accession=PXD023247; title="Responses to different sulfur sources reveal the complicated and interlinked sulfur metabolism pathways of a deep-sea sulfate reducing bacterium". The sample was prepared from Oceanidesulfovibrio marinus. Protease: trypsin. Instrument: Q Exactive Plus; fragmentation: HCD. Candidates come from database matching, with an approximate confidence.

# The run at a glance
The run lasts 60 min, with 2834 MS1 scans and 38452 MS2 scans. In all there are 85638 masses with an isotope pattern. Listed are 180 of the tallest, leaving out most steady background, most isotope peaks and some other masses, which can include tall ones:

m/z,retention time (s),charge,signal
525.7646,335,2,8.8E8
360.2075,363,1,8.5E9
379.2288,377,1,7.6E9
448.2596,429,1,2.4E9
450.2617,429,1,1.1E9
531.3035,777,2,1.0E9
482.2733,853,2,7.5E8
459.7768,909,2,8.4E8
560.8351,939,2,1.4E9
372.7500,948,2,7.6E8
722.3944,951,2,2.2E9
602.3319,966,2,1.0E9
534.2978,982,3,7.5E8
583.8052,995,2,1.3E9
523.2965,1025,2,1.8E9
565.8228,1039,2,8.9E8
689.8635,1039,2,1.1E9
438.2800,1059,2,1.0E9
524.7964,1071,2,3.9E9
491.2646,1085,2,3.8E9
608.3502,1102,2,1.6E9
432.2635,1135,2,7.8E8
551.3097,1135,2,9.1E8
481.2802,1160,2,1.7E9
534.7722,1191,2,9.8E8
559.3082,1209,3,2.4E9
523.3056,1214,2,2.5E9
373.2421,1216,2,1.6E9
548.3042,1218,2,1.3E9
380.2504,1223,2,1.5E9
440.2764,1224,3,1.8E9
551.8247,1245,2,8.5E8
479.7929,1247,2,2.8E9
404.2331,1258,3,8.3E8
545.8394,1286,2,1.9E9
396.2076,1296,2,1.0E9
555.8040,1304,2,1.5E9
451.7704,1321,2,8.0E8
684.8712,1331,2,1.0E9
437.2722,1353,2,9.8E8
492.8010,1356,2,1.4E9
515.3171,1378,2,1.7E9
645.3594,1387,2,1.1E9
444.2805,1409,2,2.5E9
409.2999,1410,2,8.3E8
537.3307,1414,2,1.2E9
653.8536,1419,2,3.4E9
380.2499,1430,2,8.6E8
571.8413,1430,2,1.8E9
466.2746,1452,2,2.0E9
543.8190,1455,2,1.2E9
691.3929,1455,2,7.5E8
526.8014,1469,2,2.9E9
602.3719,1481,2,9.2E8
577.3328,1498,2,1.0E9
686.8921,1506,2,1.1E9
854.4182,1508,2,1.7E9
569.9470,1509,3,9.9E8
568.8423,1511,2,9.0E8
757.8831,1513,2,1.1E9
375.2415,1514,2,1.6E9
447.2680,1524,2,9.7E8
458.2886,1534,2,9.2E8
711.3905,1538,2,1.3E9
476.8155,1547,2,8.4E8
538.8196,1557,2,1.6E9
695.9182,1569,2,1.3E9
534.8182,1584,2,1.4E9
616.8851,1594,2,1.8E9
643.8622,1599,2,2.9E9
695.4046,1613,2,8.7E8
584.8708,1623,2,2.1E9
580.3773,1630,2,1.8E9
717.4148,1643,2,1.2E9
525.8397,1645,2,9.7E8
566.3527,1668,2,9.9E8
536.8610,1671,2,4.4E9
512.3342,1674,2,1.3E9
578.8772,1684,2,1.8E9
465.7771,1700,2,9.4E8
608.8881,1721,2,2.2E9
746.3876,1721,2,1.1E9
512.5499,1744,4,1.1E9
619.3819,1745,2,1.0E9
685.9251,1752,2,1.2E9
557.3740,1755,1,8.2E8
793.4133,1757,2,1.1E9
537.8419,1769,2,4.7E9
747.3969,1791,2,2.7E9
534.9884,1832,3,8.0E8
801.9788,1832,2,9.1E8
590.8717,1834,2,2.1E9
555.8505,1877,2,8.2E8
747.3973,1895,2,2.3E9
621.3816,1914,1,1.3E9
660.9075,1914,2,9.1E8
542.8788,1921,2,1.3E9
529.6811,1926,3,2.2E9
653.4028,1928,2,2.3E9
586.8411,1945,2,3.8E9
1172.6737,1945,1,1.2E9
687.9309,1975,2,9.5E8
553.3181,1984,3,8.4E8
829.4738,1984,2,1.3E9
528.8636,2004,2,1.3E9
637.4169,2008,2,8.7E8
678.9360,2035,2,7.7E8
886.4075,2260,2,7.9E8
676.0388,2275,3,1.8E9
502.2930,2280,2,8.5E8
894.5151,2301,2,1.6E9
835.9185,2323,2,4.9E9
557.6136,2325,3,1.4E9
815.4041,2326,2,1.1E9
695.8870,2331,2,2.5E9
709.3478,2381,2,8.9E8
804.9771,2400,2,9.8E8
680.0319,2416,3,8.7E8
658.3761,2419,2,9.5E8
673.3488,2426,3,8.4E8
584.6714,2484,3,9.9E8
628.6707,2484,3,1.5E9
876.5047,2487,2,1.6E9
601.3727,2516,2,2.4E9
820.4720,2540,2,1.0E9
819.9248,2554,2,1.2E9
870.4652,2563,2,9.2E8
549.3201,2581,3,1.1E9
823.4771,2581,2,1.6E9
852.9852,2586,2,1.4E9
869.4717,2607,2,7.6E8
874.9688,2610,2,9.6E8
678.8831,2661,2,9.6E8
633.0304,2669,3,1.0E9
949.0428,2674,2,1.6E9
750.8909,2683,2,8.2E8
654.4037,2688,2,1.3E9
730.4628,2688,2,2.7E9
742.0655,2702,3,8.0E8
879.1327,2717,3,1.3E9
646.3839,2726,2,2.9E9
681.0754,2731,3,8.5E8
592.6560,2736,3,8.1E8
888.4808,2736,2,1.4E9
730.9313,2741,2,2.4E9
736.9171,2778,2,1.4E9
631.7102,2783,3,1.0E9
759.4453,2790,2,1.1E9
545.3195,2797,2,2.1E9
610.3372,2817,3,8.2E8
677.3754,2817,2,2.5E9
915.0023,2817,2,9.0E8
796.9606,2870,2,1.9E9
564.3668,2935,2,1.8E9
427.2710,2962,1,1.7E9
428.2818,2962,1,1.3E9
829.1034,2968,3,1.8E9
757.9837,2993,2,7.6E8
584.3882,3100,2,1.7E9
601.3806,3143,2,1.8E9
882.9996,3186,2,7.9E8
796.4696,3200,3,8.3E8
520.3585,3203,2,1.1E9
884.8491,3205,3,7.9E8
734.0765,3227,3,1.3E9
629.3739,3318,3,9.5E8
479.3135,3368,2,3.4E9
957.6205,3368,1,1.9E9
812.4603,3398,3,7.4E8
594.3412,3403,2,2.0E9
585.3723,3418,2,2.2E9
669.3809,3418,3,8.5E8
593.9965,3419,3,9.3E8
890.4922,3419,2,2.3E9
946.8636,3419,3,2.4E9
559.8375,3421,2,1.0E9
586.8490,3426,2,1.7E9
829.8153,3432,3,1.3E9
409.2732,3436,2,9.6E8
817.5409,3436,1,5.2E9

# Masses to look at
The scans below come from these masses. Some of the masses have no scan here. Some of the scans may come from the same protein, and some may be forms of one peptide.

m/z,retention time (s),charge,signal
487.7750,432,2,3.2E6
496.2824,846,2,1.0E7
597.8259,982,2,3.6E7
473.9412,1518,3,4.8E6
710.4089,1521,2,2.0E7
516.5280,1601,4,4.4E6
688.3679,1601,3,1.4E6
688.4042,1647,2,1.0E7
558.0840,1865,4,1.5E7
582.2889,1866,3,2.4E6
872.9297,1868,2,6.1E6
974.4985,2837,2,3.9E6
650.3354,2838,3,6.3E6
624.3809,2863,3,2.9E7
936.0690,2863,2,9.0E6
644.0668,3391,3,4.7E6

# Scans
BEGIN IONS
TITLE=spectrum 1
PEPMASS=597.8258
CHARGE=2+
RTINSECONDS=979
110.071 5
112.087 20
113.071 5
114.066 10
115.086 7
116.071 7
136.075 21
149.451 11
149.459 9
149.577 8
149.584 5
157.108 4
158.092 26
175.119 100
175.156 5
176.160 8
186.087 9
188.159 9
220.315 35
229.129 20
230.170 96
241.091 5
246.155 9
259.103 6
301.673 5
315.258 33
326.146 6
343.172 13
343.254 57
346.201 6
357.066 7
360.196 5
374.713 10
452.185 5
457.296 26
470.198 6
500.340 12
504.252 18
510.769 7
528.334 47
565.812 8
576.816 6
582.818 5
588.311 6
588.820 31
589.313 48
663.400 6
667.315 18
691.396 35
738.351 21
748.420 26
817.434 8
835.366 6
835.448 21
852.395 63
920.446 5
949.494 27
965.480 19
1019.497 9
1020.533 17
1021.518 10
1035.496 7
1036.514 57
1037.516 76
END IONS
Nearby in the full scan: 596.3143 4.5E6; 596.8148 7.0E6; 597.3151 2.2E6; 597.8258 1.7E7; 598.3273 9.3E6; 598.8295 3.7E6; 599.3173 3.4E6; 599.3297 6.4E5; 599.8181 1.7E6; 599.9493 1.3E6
Ranking: {"[+229.1629]-LNAYGSNAR": "very high"}
Protein: UDP-N-acetylmuramate--L-alanine ligase (murC, A0ABX6NFP6)
Fragment ions:
* 112.087 = imm. R-NH3
* 136.075 = imm. Y
* 157.108 = y1-H2O
* 158.092 = y1-NH3
* 175.119 = y1
* 186.087 = int NA
* 229.129 = y2-NH3
* 230.170 = tag ion
* 241.091 = int GSN-H2O
* 246.155 = y2
* 259.103 = int GSN
* 315.258 = a1
* 343.172 = y3-NH3
* 343.254 = b1
* 360.196 = y3
* 457.296 = b2
* 500.340 = a3
* 504.252 = y5
* 528.334 = b3
* 588.820 = prec-H2O^2
* 589.313 = prec-NH3^2
* 663.400 = a4
* 667.315 = y6
* 691.396 = b4
* 738.351 = y7
* 748.420 = b5
* 817.434 = b6-H2O
* 835.366 = y8-NH3
* 835.448 = b6
* 852.395 = y8
* 949.494 = b7
* 1020.533 = b8

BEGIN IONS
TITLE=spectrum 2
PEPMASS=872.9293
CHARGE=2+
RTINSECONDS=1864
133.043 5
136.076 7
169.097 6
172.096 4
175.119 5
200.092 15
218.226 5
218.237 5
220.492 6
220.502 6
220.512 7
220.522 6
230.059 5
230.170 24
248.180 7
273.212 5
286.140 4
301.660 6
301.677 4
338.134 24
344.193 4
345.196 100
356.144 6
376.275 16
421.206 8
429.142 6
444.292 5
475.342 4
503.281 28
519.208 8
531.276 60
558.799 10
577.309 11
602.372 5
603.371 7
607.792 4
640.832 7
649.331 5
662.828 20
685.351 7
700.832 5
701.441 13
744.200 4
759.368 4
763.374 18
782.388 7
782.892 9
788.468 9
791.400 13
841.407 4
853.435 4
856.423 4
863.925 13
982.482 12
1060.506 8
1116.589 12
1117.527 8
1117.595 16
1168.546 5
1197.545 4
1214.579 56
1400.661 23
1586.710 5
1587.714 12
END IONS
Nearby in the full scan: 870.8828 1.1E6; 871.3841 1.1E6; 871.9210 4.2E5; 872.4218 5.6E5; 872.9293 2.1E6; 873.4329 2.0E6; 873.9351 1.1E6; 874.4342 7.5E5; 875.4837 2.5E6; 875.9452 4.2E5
Ranking: {"[+229.1629]-DWPGPAEGERPAAY": "very high"}
Protein: Nitroreductase (DQK91_11950, A0A6P1ZFG6)
Fragment ions:
* 136.076 = imm. Y
* 169.097 = int PA
* 230.170 = tag ion
* 345.196 = b1
* 421.206 = y4
* 503.281 = a2
* 531.276 = b2
* 577.309 = y5
* 607.792 = y12^2
* 662.828 = b10^2
* 685.351 = b4
* 700.832 = y13^2
* 763.374 = y7
* 853.435 = b6
* 863.925 = prec-H2O^2
* 982.482 = b7
* 1060.506 = y10
* 1117.527 = y11
* 1168.546 = b9
* 1197.545 = y12-NH3
* 1214.579 = y12
* 1400.661 = y13

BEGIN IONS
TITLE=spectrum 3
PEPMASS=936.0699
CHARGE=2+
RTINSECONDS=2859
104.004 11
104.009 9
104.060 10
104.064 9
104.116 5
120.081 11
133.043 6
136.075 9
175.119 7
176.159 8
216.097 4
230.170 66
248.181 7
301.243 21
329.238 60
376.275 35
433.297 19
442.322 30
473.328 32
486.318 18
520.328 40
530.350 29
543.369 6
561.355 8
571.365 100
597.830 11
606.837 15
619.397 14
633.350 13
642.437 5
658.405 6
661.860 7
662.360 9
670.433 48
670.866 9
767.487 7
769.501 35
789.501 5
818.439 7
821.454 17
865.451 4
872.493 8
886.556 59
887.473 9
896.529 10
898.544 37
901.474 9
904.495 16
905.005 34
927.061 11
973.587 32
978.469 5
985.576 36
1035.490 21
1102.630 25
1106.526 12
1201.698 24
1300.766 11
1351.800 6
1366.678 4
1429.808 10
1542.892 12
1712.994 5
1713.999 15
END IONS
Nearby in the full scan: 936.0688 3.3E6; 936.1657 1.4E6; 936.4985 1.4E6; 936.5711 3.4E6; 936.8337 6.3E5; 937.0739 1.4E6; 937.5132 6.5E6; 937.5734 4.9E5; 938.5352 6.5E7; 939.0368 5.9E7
Ranking: {"[+229.1629]-VLEVVESPGLVSGK[+229.1629]": "very high"}
Protein: Chemotaxis protein CheV (DQK91_09895, A0A6P1ZGT1)
Fragment ions:
* 230.170 = tag ion
* 301.243 = a1
* 329.238 = b1
* 376.275 = y1
* 433.297 = y2
* 442.322 = b2
* 520.328 = y3
* 543.369 = a3
* 571.365 = b3
* 619.397 = y4
* 642.437 = a4
* 670.433 = b4
* 769.501 = b5
* 789.501 = y6
* 886.556 = y7
* 898.544 = b6
* 927.061 = prec-H2O^2
* 973.587 = y8
* 985.576 = b7
* 1102.630 = y9
* 1201.698 = y10
* 1300.766 = y11
* 1351.800 = b11
* 1429.808 = y12
* 1542.892 = y13

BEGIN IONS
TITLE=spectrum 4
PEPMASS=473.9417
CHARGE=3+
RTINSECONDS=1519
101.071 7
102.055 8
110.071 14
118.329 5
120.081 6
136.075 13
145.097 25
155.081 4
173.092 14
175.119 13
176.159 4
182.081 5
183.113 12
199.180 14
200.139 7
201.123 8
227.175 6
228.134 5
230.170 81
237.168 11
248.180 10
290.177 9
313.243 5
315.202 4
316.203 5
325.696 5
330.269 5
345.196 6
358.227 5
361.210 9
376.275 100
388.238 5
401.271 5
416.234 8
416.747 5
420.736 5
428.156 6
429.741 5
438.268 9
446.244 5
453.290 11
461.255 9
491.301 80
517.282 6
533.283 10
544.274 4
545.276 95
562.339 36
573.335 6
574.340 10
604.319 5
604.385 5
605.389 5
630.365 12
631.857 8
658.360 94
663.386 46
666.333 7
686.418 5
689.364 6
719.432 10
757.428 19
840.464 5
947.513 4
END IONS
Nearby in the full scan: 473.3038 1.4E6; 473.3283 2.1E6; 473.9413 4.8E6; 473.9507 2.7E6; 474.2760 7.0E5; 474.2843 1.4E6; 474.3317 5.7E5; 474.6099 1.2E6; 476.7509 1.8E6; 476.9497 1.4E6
Ranking: {"[+229.1629]-DAEIVTADK[+229.1629]": "very high"}
Protein: Transcriptional regulator (DQK91_07960, A0A6P1ZH72)
Fragment ions:
* 102.055 = imm. E
* 145.097 = int TA-CO
* 155.081 = int TA-H2O
* 173.092 = int TA
* 183.113 = int VT-H2O
* 201.123 = int VT
* 230.170 = tag ion
* 345.196 = b1
* 376.275 = y1
* 388.238 = a2
* 416.234 = b2
* 438.268 = y6^2
* 491.301 = y2
* 517.282 = a3
* 545.276 = b3
* 562.339 = y3
* 630.365 = a4
* 658.360 = b4
* 663.386 = y4
* 757.428 = b5
* 840.464 = b6-H2O

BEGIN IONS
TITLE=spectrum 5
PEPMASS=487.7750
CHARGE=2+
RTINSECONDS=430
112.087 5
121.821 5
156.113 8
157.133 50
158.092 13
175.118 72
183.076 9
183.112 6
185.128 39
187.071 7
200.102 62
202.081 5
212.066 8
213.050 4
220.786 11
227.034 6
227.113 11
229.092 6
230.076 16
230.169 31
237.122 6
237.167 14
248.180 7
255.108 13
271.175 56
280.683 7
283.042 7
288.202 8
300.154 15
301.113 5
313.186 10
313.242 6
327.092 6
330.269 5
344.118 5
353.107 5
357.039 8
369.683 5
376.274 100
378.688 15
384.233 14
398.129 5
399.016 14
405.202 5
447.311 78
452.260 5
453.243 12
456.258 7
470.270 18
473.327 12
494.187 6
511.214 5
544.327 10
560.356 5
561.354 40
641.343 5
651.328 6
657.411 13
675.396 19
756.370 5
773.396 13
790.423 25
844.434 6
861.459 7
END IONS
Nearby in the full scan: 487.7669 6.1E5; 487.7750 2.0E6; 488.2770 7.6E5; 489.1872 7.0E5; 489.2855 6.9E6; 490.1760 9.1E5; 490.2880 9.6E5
Ranking: {"LADNNAK[+229.1629]": "high"}
Protein: Uncharacterized protein (E8L03_05105, A0ABX6NF17)
Fragment ions:
* 157.133 = a2
* 185.128 = b2
* 187.071 = int AD
* 202.081 = int DN-CO
* 229.092 = int NN
* 230.076 = int DN
* 230.169 = tag ion
* 300.154 = b3
* 301.113 = int ADN
* 344.118 = int DNN
* 376.274 = y1
* 447.311 = y2
* 511.214 = b5-NH3
* 544.327 = y3-NH3
* 561.354 = y3
* 675.396 = y4
* 773.396 = y5-NH3
* 790.423 = y5
* 844.434 = y6-NH3
* 861.459 = y6

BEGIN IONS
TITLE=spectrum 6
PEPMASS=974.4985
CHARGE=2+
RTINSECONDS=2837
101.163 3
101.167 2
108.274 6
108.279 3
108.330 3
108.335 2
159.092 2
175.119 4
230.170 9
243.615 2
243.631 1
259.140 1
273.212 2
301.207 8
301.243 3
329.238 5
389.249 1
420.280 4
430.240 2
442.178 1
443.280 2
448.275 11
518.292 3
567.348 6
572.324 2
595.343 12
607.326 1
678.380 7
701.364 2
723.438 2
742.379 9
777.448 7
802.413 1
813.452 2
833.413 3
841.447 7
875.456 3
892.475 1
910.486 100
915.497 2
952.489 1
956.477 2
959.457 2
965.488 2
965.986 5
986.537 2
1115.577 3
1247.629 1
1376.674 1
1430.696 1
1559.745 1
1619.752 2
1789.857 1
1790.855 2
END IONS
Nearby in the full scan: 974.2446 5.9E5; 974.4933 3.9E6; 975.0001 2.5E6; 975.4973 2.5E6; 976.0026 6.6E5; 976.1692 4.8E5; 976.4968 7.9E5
Ranking: {"[+229.1629]-VNEETLAEWEEITR": "very high"}
Protein: Transcriptional regulator (DQK91_07960, A0A6P1ZH72)
Fragment ions:
* 159.092 = imm. W
* 175.119 = y1
* 230.170 = tag ion
* 259.140 = y2-NH3
* 301.243 = a1
* 329.238 = b1
* 389.249 = y3
* 443.280 = b2
* 518.292 = y4
* 572.324 = b3
* 701.364 = b4
* 802.413 = b5
* 833.413 = y6
* 915.497 = b6
* 965.488 = prec-H2O^2
* 965.986 = prec-NH3^2
* 986.537 = b7
* 1115.577 = b8
* 1247.629 = y10
* 1376.674 = y11
* 1430.696 = b10
* 1559.745 = b11
* 1619.752 = y13

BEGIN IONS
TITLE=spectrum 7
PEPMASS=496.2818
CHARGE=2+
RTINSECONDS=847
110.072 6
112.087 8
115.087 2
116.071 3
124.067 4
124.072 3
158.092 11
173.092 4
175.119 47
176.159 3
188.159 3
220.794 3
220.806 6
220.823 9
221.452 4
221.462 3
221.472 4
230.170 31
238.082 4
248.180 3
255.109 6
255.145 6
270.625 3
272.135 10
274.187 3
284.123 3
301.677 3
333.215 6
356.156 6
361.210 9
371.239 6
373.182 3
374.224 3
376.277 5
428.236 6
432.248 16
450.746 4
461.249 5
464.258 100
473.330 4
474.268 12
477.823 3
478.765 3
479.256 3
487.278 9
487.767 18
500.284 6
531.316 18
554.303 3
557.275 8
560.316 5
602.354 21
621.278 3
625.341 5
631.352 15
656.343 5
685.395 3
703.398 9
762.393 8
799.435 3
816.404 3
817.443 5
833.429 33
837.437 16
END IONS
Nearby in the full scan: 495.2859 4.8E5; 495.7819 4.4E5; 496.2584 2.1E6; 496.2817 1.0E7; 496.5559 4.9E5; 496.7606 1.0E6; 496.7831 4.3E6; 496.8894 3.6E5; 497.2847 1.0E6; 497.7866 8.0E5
Ranking: {"[+229.1629]-MAVATNR": "very high"}
Protein: phosphoglycolate phosphatase (DQK91_12025, A0A6P1ZIB3)
Fragment ions:
* 112.087 = imm. R-NH3
* 158.092 = y1-NH3
* 175.119 = y1
* 230.170 = tag ion
* 272.135 = y2-NH3
* 333.215 = a1
* 361.210 = b1
* 373.182 = y3-NH3
* 432.248 = b2
* 461.249 = y4
* 487.278 = prec-H2O^2
* 487.767 = prec-NH3^2
* 531.316 = b3
* 560.316 = y5
* 602.354 = b4
* 631.352 = y6
* 685.395 = b5-H2O
* 703.398 = b5
* 799.435 = b6-H2O
* 817.443 = b6

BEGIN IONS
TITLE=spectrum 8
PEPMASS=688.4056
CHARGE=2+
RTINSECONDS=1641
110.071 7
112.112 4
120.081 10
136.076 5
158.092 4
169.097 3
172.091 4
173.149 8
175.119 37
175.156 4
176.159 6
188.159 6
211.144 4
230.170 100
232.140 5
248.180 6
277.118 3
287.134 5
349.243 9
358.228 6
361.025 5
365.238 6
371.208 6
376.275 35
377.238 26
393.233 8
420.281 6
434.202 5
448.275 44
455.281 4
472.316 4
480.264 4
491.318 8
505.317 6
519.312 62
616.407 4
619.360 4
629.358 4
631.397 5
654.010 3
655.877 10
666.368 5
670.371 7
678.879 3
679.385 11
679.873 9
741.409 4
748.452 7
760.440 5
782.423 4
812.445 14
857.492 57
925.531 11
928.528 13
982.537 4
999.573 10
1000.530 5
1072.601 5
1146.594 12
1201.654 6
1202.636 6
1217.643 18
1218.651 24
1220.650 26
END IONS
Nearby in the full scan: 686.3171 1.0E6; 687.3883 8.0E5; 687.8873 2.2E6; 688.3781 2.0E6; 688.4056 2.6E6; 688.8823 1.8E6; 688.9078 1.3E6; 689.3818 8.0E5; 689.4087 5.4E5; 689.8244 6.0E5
Ranking: {"[+229.1629]-FAAPAPSEK[+229.1629]": "very high"}
Protein: Flagellar protein FliL (E8L03_12480, A0ABX6NJ80)
Fragment ions:
* 120.081 = imm. F
* 169.097 = int AP
* 230.170 = tag ion
* 349.243 = a1
* 376.275 = y1
* 377.238 = b1
* 420.281 = a2
* 448.275 = b2
* 491.318 = a3
* 505.317 = y2
* 519.312 = b3
* 760.440 = y5
* 857.492 = y6
* 928.528 = y7
* 999.573 = y8
* 1000.530 = b8

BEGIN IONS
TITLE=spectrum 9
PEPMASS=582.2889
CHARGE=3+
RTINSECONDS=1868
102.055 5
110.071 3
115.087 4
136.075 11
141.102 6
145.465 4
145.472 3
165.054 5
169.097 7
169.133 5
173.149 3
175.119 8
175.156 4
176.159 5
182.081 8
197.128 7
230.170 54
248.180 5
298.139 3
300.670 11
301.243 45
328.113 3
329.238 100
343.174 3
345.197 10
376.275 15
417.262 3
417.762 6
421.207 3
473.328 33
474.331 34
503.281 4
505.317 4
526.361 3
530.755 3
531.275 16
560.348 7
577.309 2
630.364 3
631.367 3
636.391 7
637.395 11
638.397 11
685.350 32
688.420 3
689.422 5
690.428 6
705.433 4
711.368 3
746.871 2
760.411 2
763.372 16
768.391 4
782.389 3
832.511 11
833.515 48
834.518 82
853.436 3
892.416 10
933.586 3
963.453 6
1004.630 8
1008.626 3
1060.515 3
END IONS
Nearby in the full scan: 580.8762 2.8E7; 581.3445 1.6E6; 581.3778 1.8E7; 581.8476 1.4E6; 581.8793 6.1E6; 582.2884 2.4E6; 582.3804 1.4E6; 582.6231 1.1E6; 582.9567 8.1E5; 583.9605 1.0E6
Same neutral mass as scan 2, at another charge and at about the same time. Recurring here: that scan's b1, b2, b4, b6, y4, y5 and y7.
Ranking: {"[+229.1629]-DWPGPAEGERPAAY": "very high"}
Protein: Nitroreductase (DQK91_11950, A0A6P1ZFG6)
Fragment ions:
* 102.055 = imm. E
* 136.075 = imm. Y
* 182.081 = y1
* 230.170 = tag ion
* 345.197 = b1
* 421.207 = y4
* 503.281 = a2
* 530.755 = y10^2
* 531.275 = b2
* 577.309 = y5
* 685.350 = b4
* 746.871 = b12^2
* 763.372 = y7
* 853.436 = b6
* 892.416 = y8
* 963.453 = y9

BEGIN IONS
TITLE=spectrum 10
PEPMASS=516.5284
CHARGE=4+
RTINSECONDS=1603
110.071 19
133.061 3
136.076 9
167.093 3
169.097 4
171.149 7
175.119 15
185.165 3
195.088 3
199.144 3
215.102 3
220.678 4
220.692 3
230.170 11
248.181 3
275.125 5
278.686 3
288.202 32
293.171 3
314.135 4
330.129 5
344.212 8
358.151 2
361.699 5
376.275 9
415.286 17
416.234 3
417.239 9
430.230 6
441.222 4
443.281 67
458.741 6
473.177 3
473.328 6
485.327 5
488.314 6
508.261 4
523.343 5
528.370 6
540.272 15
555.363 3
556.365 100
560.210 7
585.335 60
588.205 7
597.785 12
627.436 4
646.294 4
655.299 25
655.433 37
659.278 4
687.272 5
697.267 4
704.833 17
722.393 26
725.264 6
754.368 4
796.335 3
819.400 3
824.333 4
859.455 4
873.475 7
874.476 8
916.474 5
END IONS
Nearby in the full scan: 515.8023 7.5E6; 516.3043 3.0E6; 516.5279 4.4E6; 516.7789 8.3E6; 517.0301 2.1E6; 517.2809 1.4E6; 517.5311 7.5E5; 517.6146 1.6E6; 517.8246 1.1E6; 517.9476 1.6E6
Ranking: {"[+229.1629]-GGVLVVDDYGHHPAEIR": "very high"}
Protein: UDP-N-acetylmuramate--L-alanine ligase (murC, A0ABX6NFP6)
Fragment ions:
* 110.071 = imm. H
* 136.076 = imm. Y
* 167.093 = int GH-CO
* 169.097 = int PA
* 171.149 = int VV-CO
* 175.119 = y1
* 195.088 = int GH
* 199.144 = int VV
* 215.102 = int VD
* 230.170 = tag ion
* 275.125 = int HH
* 288.202 = y2
* 293.171 = y5^2
* 330.129 = int VDD
* 344.212 = b2
* 358.151 = int YGH
* 361.699 = y6^2
* 415.286 = a3
* 430.230 = y7^2
* 443.281 = b3
* 458.741 = y8^2
* 473.177 = int DYGH
* 528.370 = a4
* 540.272 = y9^2
* 556.365 = b4
* 585.335 = y5
* 597.785 = y10^2
* 627.436 = a5
* 646.294 = y11-H2O^2
* 655.299 = y11^2
* 655.433 = b5
* 704.833 = y12^2
* 722.393 = y6
* 754.368 = y13^2
* 859.455 = y7
* 916.474 = y8

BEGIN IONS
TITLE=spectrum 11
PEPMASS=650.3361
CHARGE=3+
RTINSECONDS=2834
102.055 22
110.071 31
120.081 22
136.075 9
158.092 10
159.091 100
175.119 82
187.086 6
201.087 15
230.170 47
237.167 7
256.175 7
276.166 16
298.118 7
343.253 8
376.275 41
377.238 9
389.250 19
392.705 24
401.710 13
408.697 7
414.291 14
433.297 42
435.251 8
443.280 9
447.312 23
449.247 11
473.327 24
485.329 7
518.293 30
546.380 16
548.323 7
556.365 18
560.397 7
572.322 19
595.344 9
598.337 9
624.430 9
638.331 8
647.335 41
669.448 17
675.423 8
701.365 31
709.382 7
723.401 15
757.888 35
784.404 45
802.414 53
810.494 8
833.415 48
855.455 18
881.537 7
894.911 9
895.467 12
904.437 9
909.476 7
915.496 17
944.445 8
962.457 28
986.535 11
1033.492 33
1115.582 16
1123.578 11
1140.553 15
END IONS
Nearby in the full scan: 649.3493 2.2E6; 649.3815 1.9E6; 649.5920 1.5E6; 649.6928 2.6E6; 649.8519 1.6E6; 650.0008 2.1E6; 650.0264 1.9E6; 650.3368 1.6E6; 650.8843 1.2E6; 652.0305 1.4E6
Ranking: {"[+229.1629]-VNEETLAEWEEITR selected as M+1": "very high"}
Protein: Transcriptional regulator (DQK91_07960, A0A6P1ZH72)
Fragment ions:
* 102.055 = imm. E
* 158.092 = y1-NH3
* 159.091 = imm. W
* 175.119 = y1
* 201.087 = int AE
* 230.170 = tag ion
* 276.166 = y2
* 389.250 = y3
* 408.697 = y6-NH3^2
* 443.280 = b2
* 518.293 = y4
* 572.322 = b3
* 647.335 = y5
* 701.365 = b4
* 784.404 = b5-H2O
* 802.414 = b5
* 833.415 = y6
* 915.496 = b6
* 944.445 = y7-H2O
* 962.457 = y7
* 986.535 = b7
* 1033.492 = y8
* 1115.582 = b8

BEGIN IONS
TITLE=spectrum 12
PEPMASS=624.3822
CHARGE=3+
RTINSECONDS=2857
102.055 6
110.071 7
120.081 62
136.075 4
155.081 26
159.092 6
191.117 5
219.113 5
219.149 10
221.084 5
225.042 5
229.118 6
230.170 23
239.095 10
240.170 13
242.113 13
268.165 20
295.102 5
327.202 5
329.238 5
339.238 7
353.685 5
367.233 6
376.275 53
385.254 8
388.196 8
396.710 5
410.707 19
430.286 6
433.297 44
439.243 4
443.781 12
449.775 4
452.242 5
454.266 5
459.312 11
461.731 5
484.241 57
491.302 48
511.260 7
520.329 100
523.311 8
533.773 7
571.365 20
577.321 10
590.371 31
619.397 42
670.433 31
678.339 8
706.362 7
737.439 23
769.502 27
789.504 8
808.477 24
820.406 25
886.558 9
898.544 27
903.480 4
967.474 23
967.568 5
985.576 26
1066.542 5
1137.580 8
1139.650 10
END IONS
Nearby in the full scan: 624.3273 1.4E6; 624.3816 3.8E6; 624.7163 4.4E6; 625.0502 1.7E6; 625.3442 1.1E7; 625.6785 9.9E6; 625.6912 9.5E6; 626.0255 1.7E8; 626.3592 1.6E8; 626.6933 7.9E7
Same neutral mass as scan 3, in a different charge state and at about the same time. Recurring here: scan 3's b6, b7, y1, y2, y3, y4, y6 and y7.
Ranking: {"[+229.1629]-VLEVVESPGLVSGK[+229.1629]": "very high"}
Protein: Chemotaxis protein CheV (DQK91_09895, A0A6P1ZGT1)
Fragment ions:
* 102.055 = imm. E
* 155.081 = int PG
* 229.118 = int EV
* 230.170 = tag ion
* 242.113 = int SPG
* 268.165 = int PGL
* 329.238 = b1
* 367.233 = int PGLV
* 376.275 = y1
* 433.297 = y2
* 443.781 = y7^2
* 454.266 = int PGLVS
* 520.329 = y3
* 571.365 = b3
* 619.397 = y4
* 670.433 = b4
* 769.502 = b5
* 789.504 = y6
* 886.558 = y7
* 898.544 = b6
* 967.568 = b7-H2O
* 985.576 = b7
* 1139.650 = b9
Another precursor seems to contribute: [+229.1629]-TVM[+15.9949]ENFVAFVDK[+229.1629], 3+, precursor 625.35. Ions: b2 430.286, y2 491.302, b3 577.321, y3 590.371, b4 706.362, y4 737.439, y5 808.477, b5 820.406, b6 967.474, b7 1066.542, b8 1137.580

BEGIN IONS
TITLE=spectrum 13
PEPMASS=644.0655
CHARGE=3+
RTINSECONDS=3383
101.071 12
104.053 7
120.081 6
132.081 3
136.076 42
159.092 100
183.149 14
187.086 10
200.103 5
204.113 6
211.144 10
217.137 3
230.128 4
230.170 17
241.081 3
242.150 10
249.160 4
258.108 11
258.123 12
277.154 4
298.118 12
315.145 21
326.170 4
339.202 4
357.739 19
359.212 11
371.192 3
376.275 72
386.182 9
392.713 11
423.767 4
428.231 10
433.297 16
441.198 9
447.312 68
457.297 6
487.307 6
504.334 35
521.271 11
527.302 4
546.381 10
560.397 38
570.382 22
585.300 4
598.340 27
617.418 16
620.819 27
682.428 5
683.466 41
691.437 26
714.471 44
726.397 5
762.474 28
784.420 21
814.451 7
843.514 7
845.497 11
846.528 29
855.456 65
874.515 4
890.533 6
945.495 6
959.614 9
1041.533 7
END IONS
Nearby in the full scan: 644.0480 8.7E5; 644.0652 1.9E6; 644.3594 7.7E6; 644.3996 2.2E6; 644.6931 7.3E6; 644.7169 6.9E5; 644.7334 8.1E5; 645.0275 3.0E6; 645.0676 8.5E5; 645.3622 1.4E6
Ranking: {"[+229.1629]-NLLIYLQEPLQK[+229.1629]": "very high"}
Protein: protein-glutamate O-methyltransferase (E8L03_04350, A0ABX6ND97)
Fragment ions:
* 101.071 = imm. Q
* 136.076 = imm. Y
* 230.170 = tag ion
* 339.202 = int PLQ
* 357.739 = y4^2
* 371.192 = int LQE
* 376.275 = y1
* 457.297 = b2
* 487.307 = y2-NH3
* 504.334 = y2
* 570.382 = b3
* 617.418 = y3
* 683.466 = b4
* 714.471 = y4
* 843.514 = y5
* 846.528 = b5
* 959.614 = b6
Another precursor seems to contribute: [+229.1629]-EPAAWAWQAMLAK[+229.1629], 3+, precursor 644.36. Ions: y2 447.312, b3 527.302, y3 560.397, b4 598.340, y4 691.437, y5 762.474, b5 784.420, b6 855.456, y6 890.533, b7 1041.533

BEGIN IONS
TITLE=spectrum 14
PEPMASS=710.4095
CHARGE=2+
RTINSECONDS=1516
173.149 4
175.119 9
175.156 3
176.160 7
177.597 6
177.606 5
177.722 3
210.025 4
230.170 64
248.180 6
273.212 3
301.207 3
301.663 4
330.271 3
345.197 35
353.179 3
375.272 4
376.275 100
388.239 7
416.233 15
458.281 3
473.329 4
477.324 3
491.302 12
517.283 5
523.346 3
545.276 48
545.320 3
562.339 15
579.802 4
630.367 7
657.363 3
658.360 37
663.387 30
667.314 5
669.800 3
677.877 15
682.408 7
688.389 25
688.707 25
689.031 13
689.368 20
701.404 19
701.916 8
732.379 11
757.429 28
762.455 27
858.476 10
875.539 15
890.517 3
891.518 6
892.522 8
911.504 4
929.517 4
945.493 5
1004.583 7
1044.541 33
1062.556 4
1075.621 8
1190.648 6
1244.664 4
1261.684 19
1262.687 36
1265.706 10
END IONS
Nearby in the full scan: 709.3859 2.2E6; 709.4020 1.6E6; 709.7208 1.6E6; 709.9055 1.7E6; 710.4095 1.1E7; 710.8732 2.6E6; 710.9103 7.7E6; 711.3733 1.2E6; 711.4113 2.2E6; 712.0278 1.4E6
Same neutral mass as scan 4, at another charge and at about the same time. Shared peaks include scan 4's b2, b3, b4, b5, y1, y2, y3 and y4.
Ranking: {"[+229.1629]-DAEIVTADK[+229.1629]": "very high"}
Protein: Transcriptional regulator (DQK91_07960, A0A6P1ZH72)
Fragment ions:
* 230.170 = tag ion
* 345.197 = b1
* 376.275 = y1
* 388.239 = a2
* 416.233 = b2
* 491.302 = y2
* 517.283 = a3
* 545.276 = b3
* 562.339 = y3
* 630.367 = a4
* 658.360 = b4
* 663.387 = y4
* 701.404 = prec-H2O^2
* 757.429 = b5
* 762.455 = y5
* 858.476 = b6
* 875.539 = y6
* 911.504 = b7-H2O
* 929.517 = b7
* 1004.583 = y7
* 1044.541 = b8
* 1075.621 = y8

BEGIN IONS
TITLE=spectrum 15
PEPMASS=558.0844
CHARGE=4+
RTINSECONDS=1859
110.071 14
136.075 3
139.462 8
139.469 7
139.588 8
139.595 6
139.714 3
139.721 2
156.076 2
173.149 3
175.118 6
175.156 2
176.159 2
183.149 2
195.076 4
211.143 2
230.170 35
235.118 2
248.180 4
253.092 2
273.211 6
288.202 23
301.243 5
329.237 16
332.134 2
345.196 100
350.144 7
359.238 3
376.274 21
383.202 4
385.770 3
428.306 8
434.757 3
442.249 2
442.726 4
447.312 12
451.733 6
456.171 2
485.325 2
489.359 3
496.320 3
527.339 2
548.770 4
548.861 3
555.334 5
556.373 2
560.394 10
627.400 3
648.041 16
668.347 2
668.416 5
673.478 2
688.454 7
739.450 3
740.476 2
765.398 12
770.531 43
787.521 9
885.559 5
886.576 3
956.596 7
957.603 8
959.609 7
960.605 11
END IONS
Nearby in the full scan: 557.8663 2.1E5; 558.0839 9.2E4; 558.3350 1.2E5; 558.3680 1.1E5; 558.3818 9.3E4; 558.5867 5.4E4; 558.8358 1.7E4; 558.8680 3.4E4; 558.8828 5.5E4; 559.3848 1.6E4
Ranking: {"[+229.1629]-RPVLTYGLK[+229.1629]PENDLR": "low"}
Protein: UDP-N-acetylmuramate--L-alanine ligase (murC, A0ABX6NFP6), if the peptide is right
Fragment ions:
* 136.075 = imm. Y
* 175.118 = y1
* 230.170 = tag ion
* 288.202 = y2
* 496.320 = b9^3
* 648.041 = b13^3
Another precursor seems to contribute: [+229.1629]-VVGAALK[+229.1629], 2+, precursor 558.38. Ions: y1 376.274, b2 428.306, b3 485.325, y2 489.359, y3 560.394, b5 627.400, y5 688.454, y6 787.521

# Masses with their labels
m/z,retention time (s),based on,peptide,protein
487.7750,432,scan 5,LADNNAK[+229.1629],Uncharacterized protein (A0ABX6NF17)
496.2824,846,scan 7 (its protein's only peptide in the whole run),[+229.1629]-MAVATNR,phosphoglycolate phosphatase (A0A6P1ZIB3) (rests on one peptide)
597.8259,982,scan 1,[+229.1629]-LNAYGSNAR,murC
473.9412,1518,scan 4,[+229.1629]-DAEIVTADK[+229.1629],Transcriptional regulator (A0A6P1ZH72)
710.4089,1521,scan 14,[+229.1629]-DAEIVTADK[+229.1629],Transcriptional regulator (A0A6P1ZH72)
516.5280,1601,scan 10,[+229.1629]-GGVLVVDDYGHHPAEIR,murC
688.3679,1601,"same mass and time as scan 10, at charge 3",[+229.1629]-GGVLVVDDYGHHPAEIR,murC
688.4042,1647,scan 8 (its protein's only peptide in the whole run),[+229.1629]-FAAPAPSEK[+229.1629],Flagellar protein FliL (A0ABX6NJ80) (rests on one peptide)
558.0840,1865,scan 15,[+229.1629]-RPVLTYGLK[+229.1629]PENDLR (uncertain),"murC, if the peptide is right"
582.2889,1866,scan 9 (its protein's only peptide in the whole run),[+229.1629]-DWPGPAEGERPAAY,Nitroreductase (A0A6P1ZFG6) (rests on one peptide)
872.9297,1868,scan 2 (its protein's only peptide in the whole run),[+229.1629]-DWPGPAEGERPAAY,Nitroreductase (A0A6P1ZFG6) (rests on one peptide)
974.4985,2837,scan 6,[+229.1629]-VNEETLAEWEEITR,Transcriptional regulator (A0A6P1ZH72)
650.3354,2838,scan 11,[+229.1629]-VNEETLAEWEEITR selected as M+1,Transcriptional regulator (A0A6P1ZH72)
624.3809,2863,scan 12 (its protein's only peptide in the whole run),[+229.1629]-VLEVVESPGLVSGK[+229.1629],Chemotaxis protein CheV (A0A6P1ZGT1) (rests on one peptide)
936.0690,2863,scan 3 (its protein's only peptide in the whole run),[+229.1629]-VLEVVESPGLVSGK[+229.1629],Chemotaxis protein CheV (A0A6P1ZGT1) (rests on one peptide)
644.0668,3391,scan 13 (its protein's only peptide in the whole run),[+229.1629]-NLLIYLQEPLQK[+229.1629],protein-glutamate O-methyltransferase (A0ABX6ND97) (rests on one peptide)

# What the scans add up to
- Scans 1 and 10: 2 peptides of UDP-N-acetylmuramate--L-alanine ligase (murC, A0ABX6NFP6). These scans cover residues 143-151 and 320-336 of its 454 residues. Scan 15 may belong here too.
- Scans 4, 6, 11 and 14: 2 peptides of Transcriptional regulator (DQK91_07960, A0A6P1ZH72). These scans cover residues 56-64 and 73-86 of its 95 residues.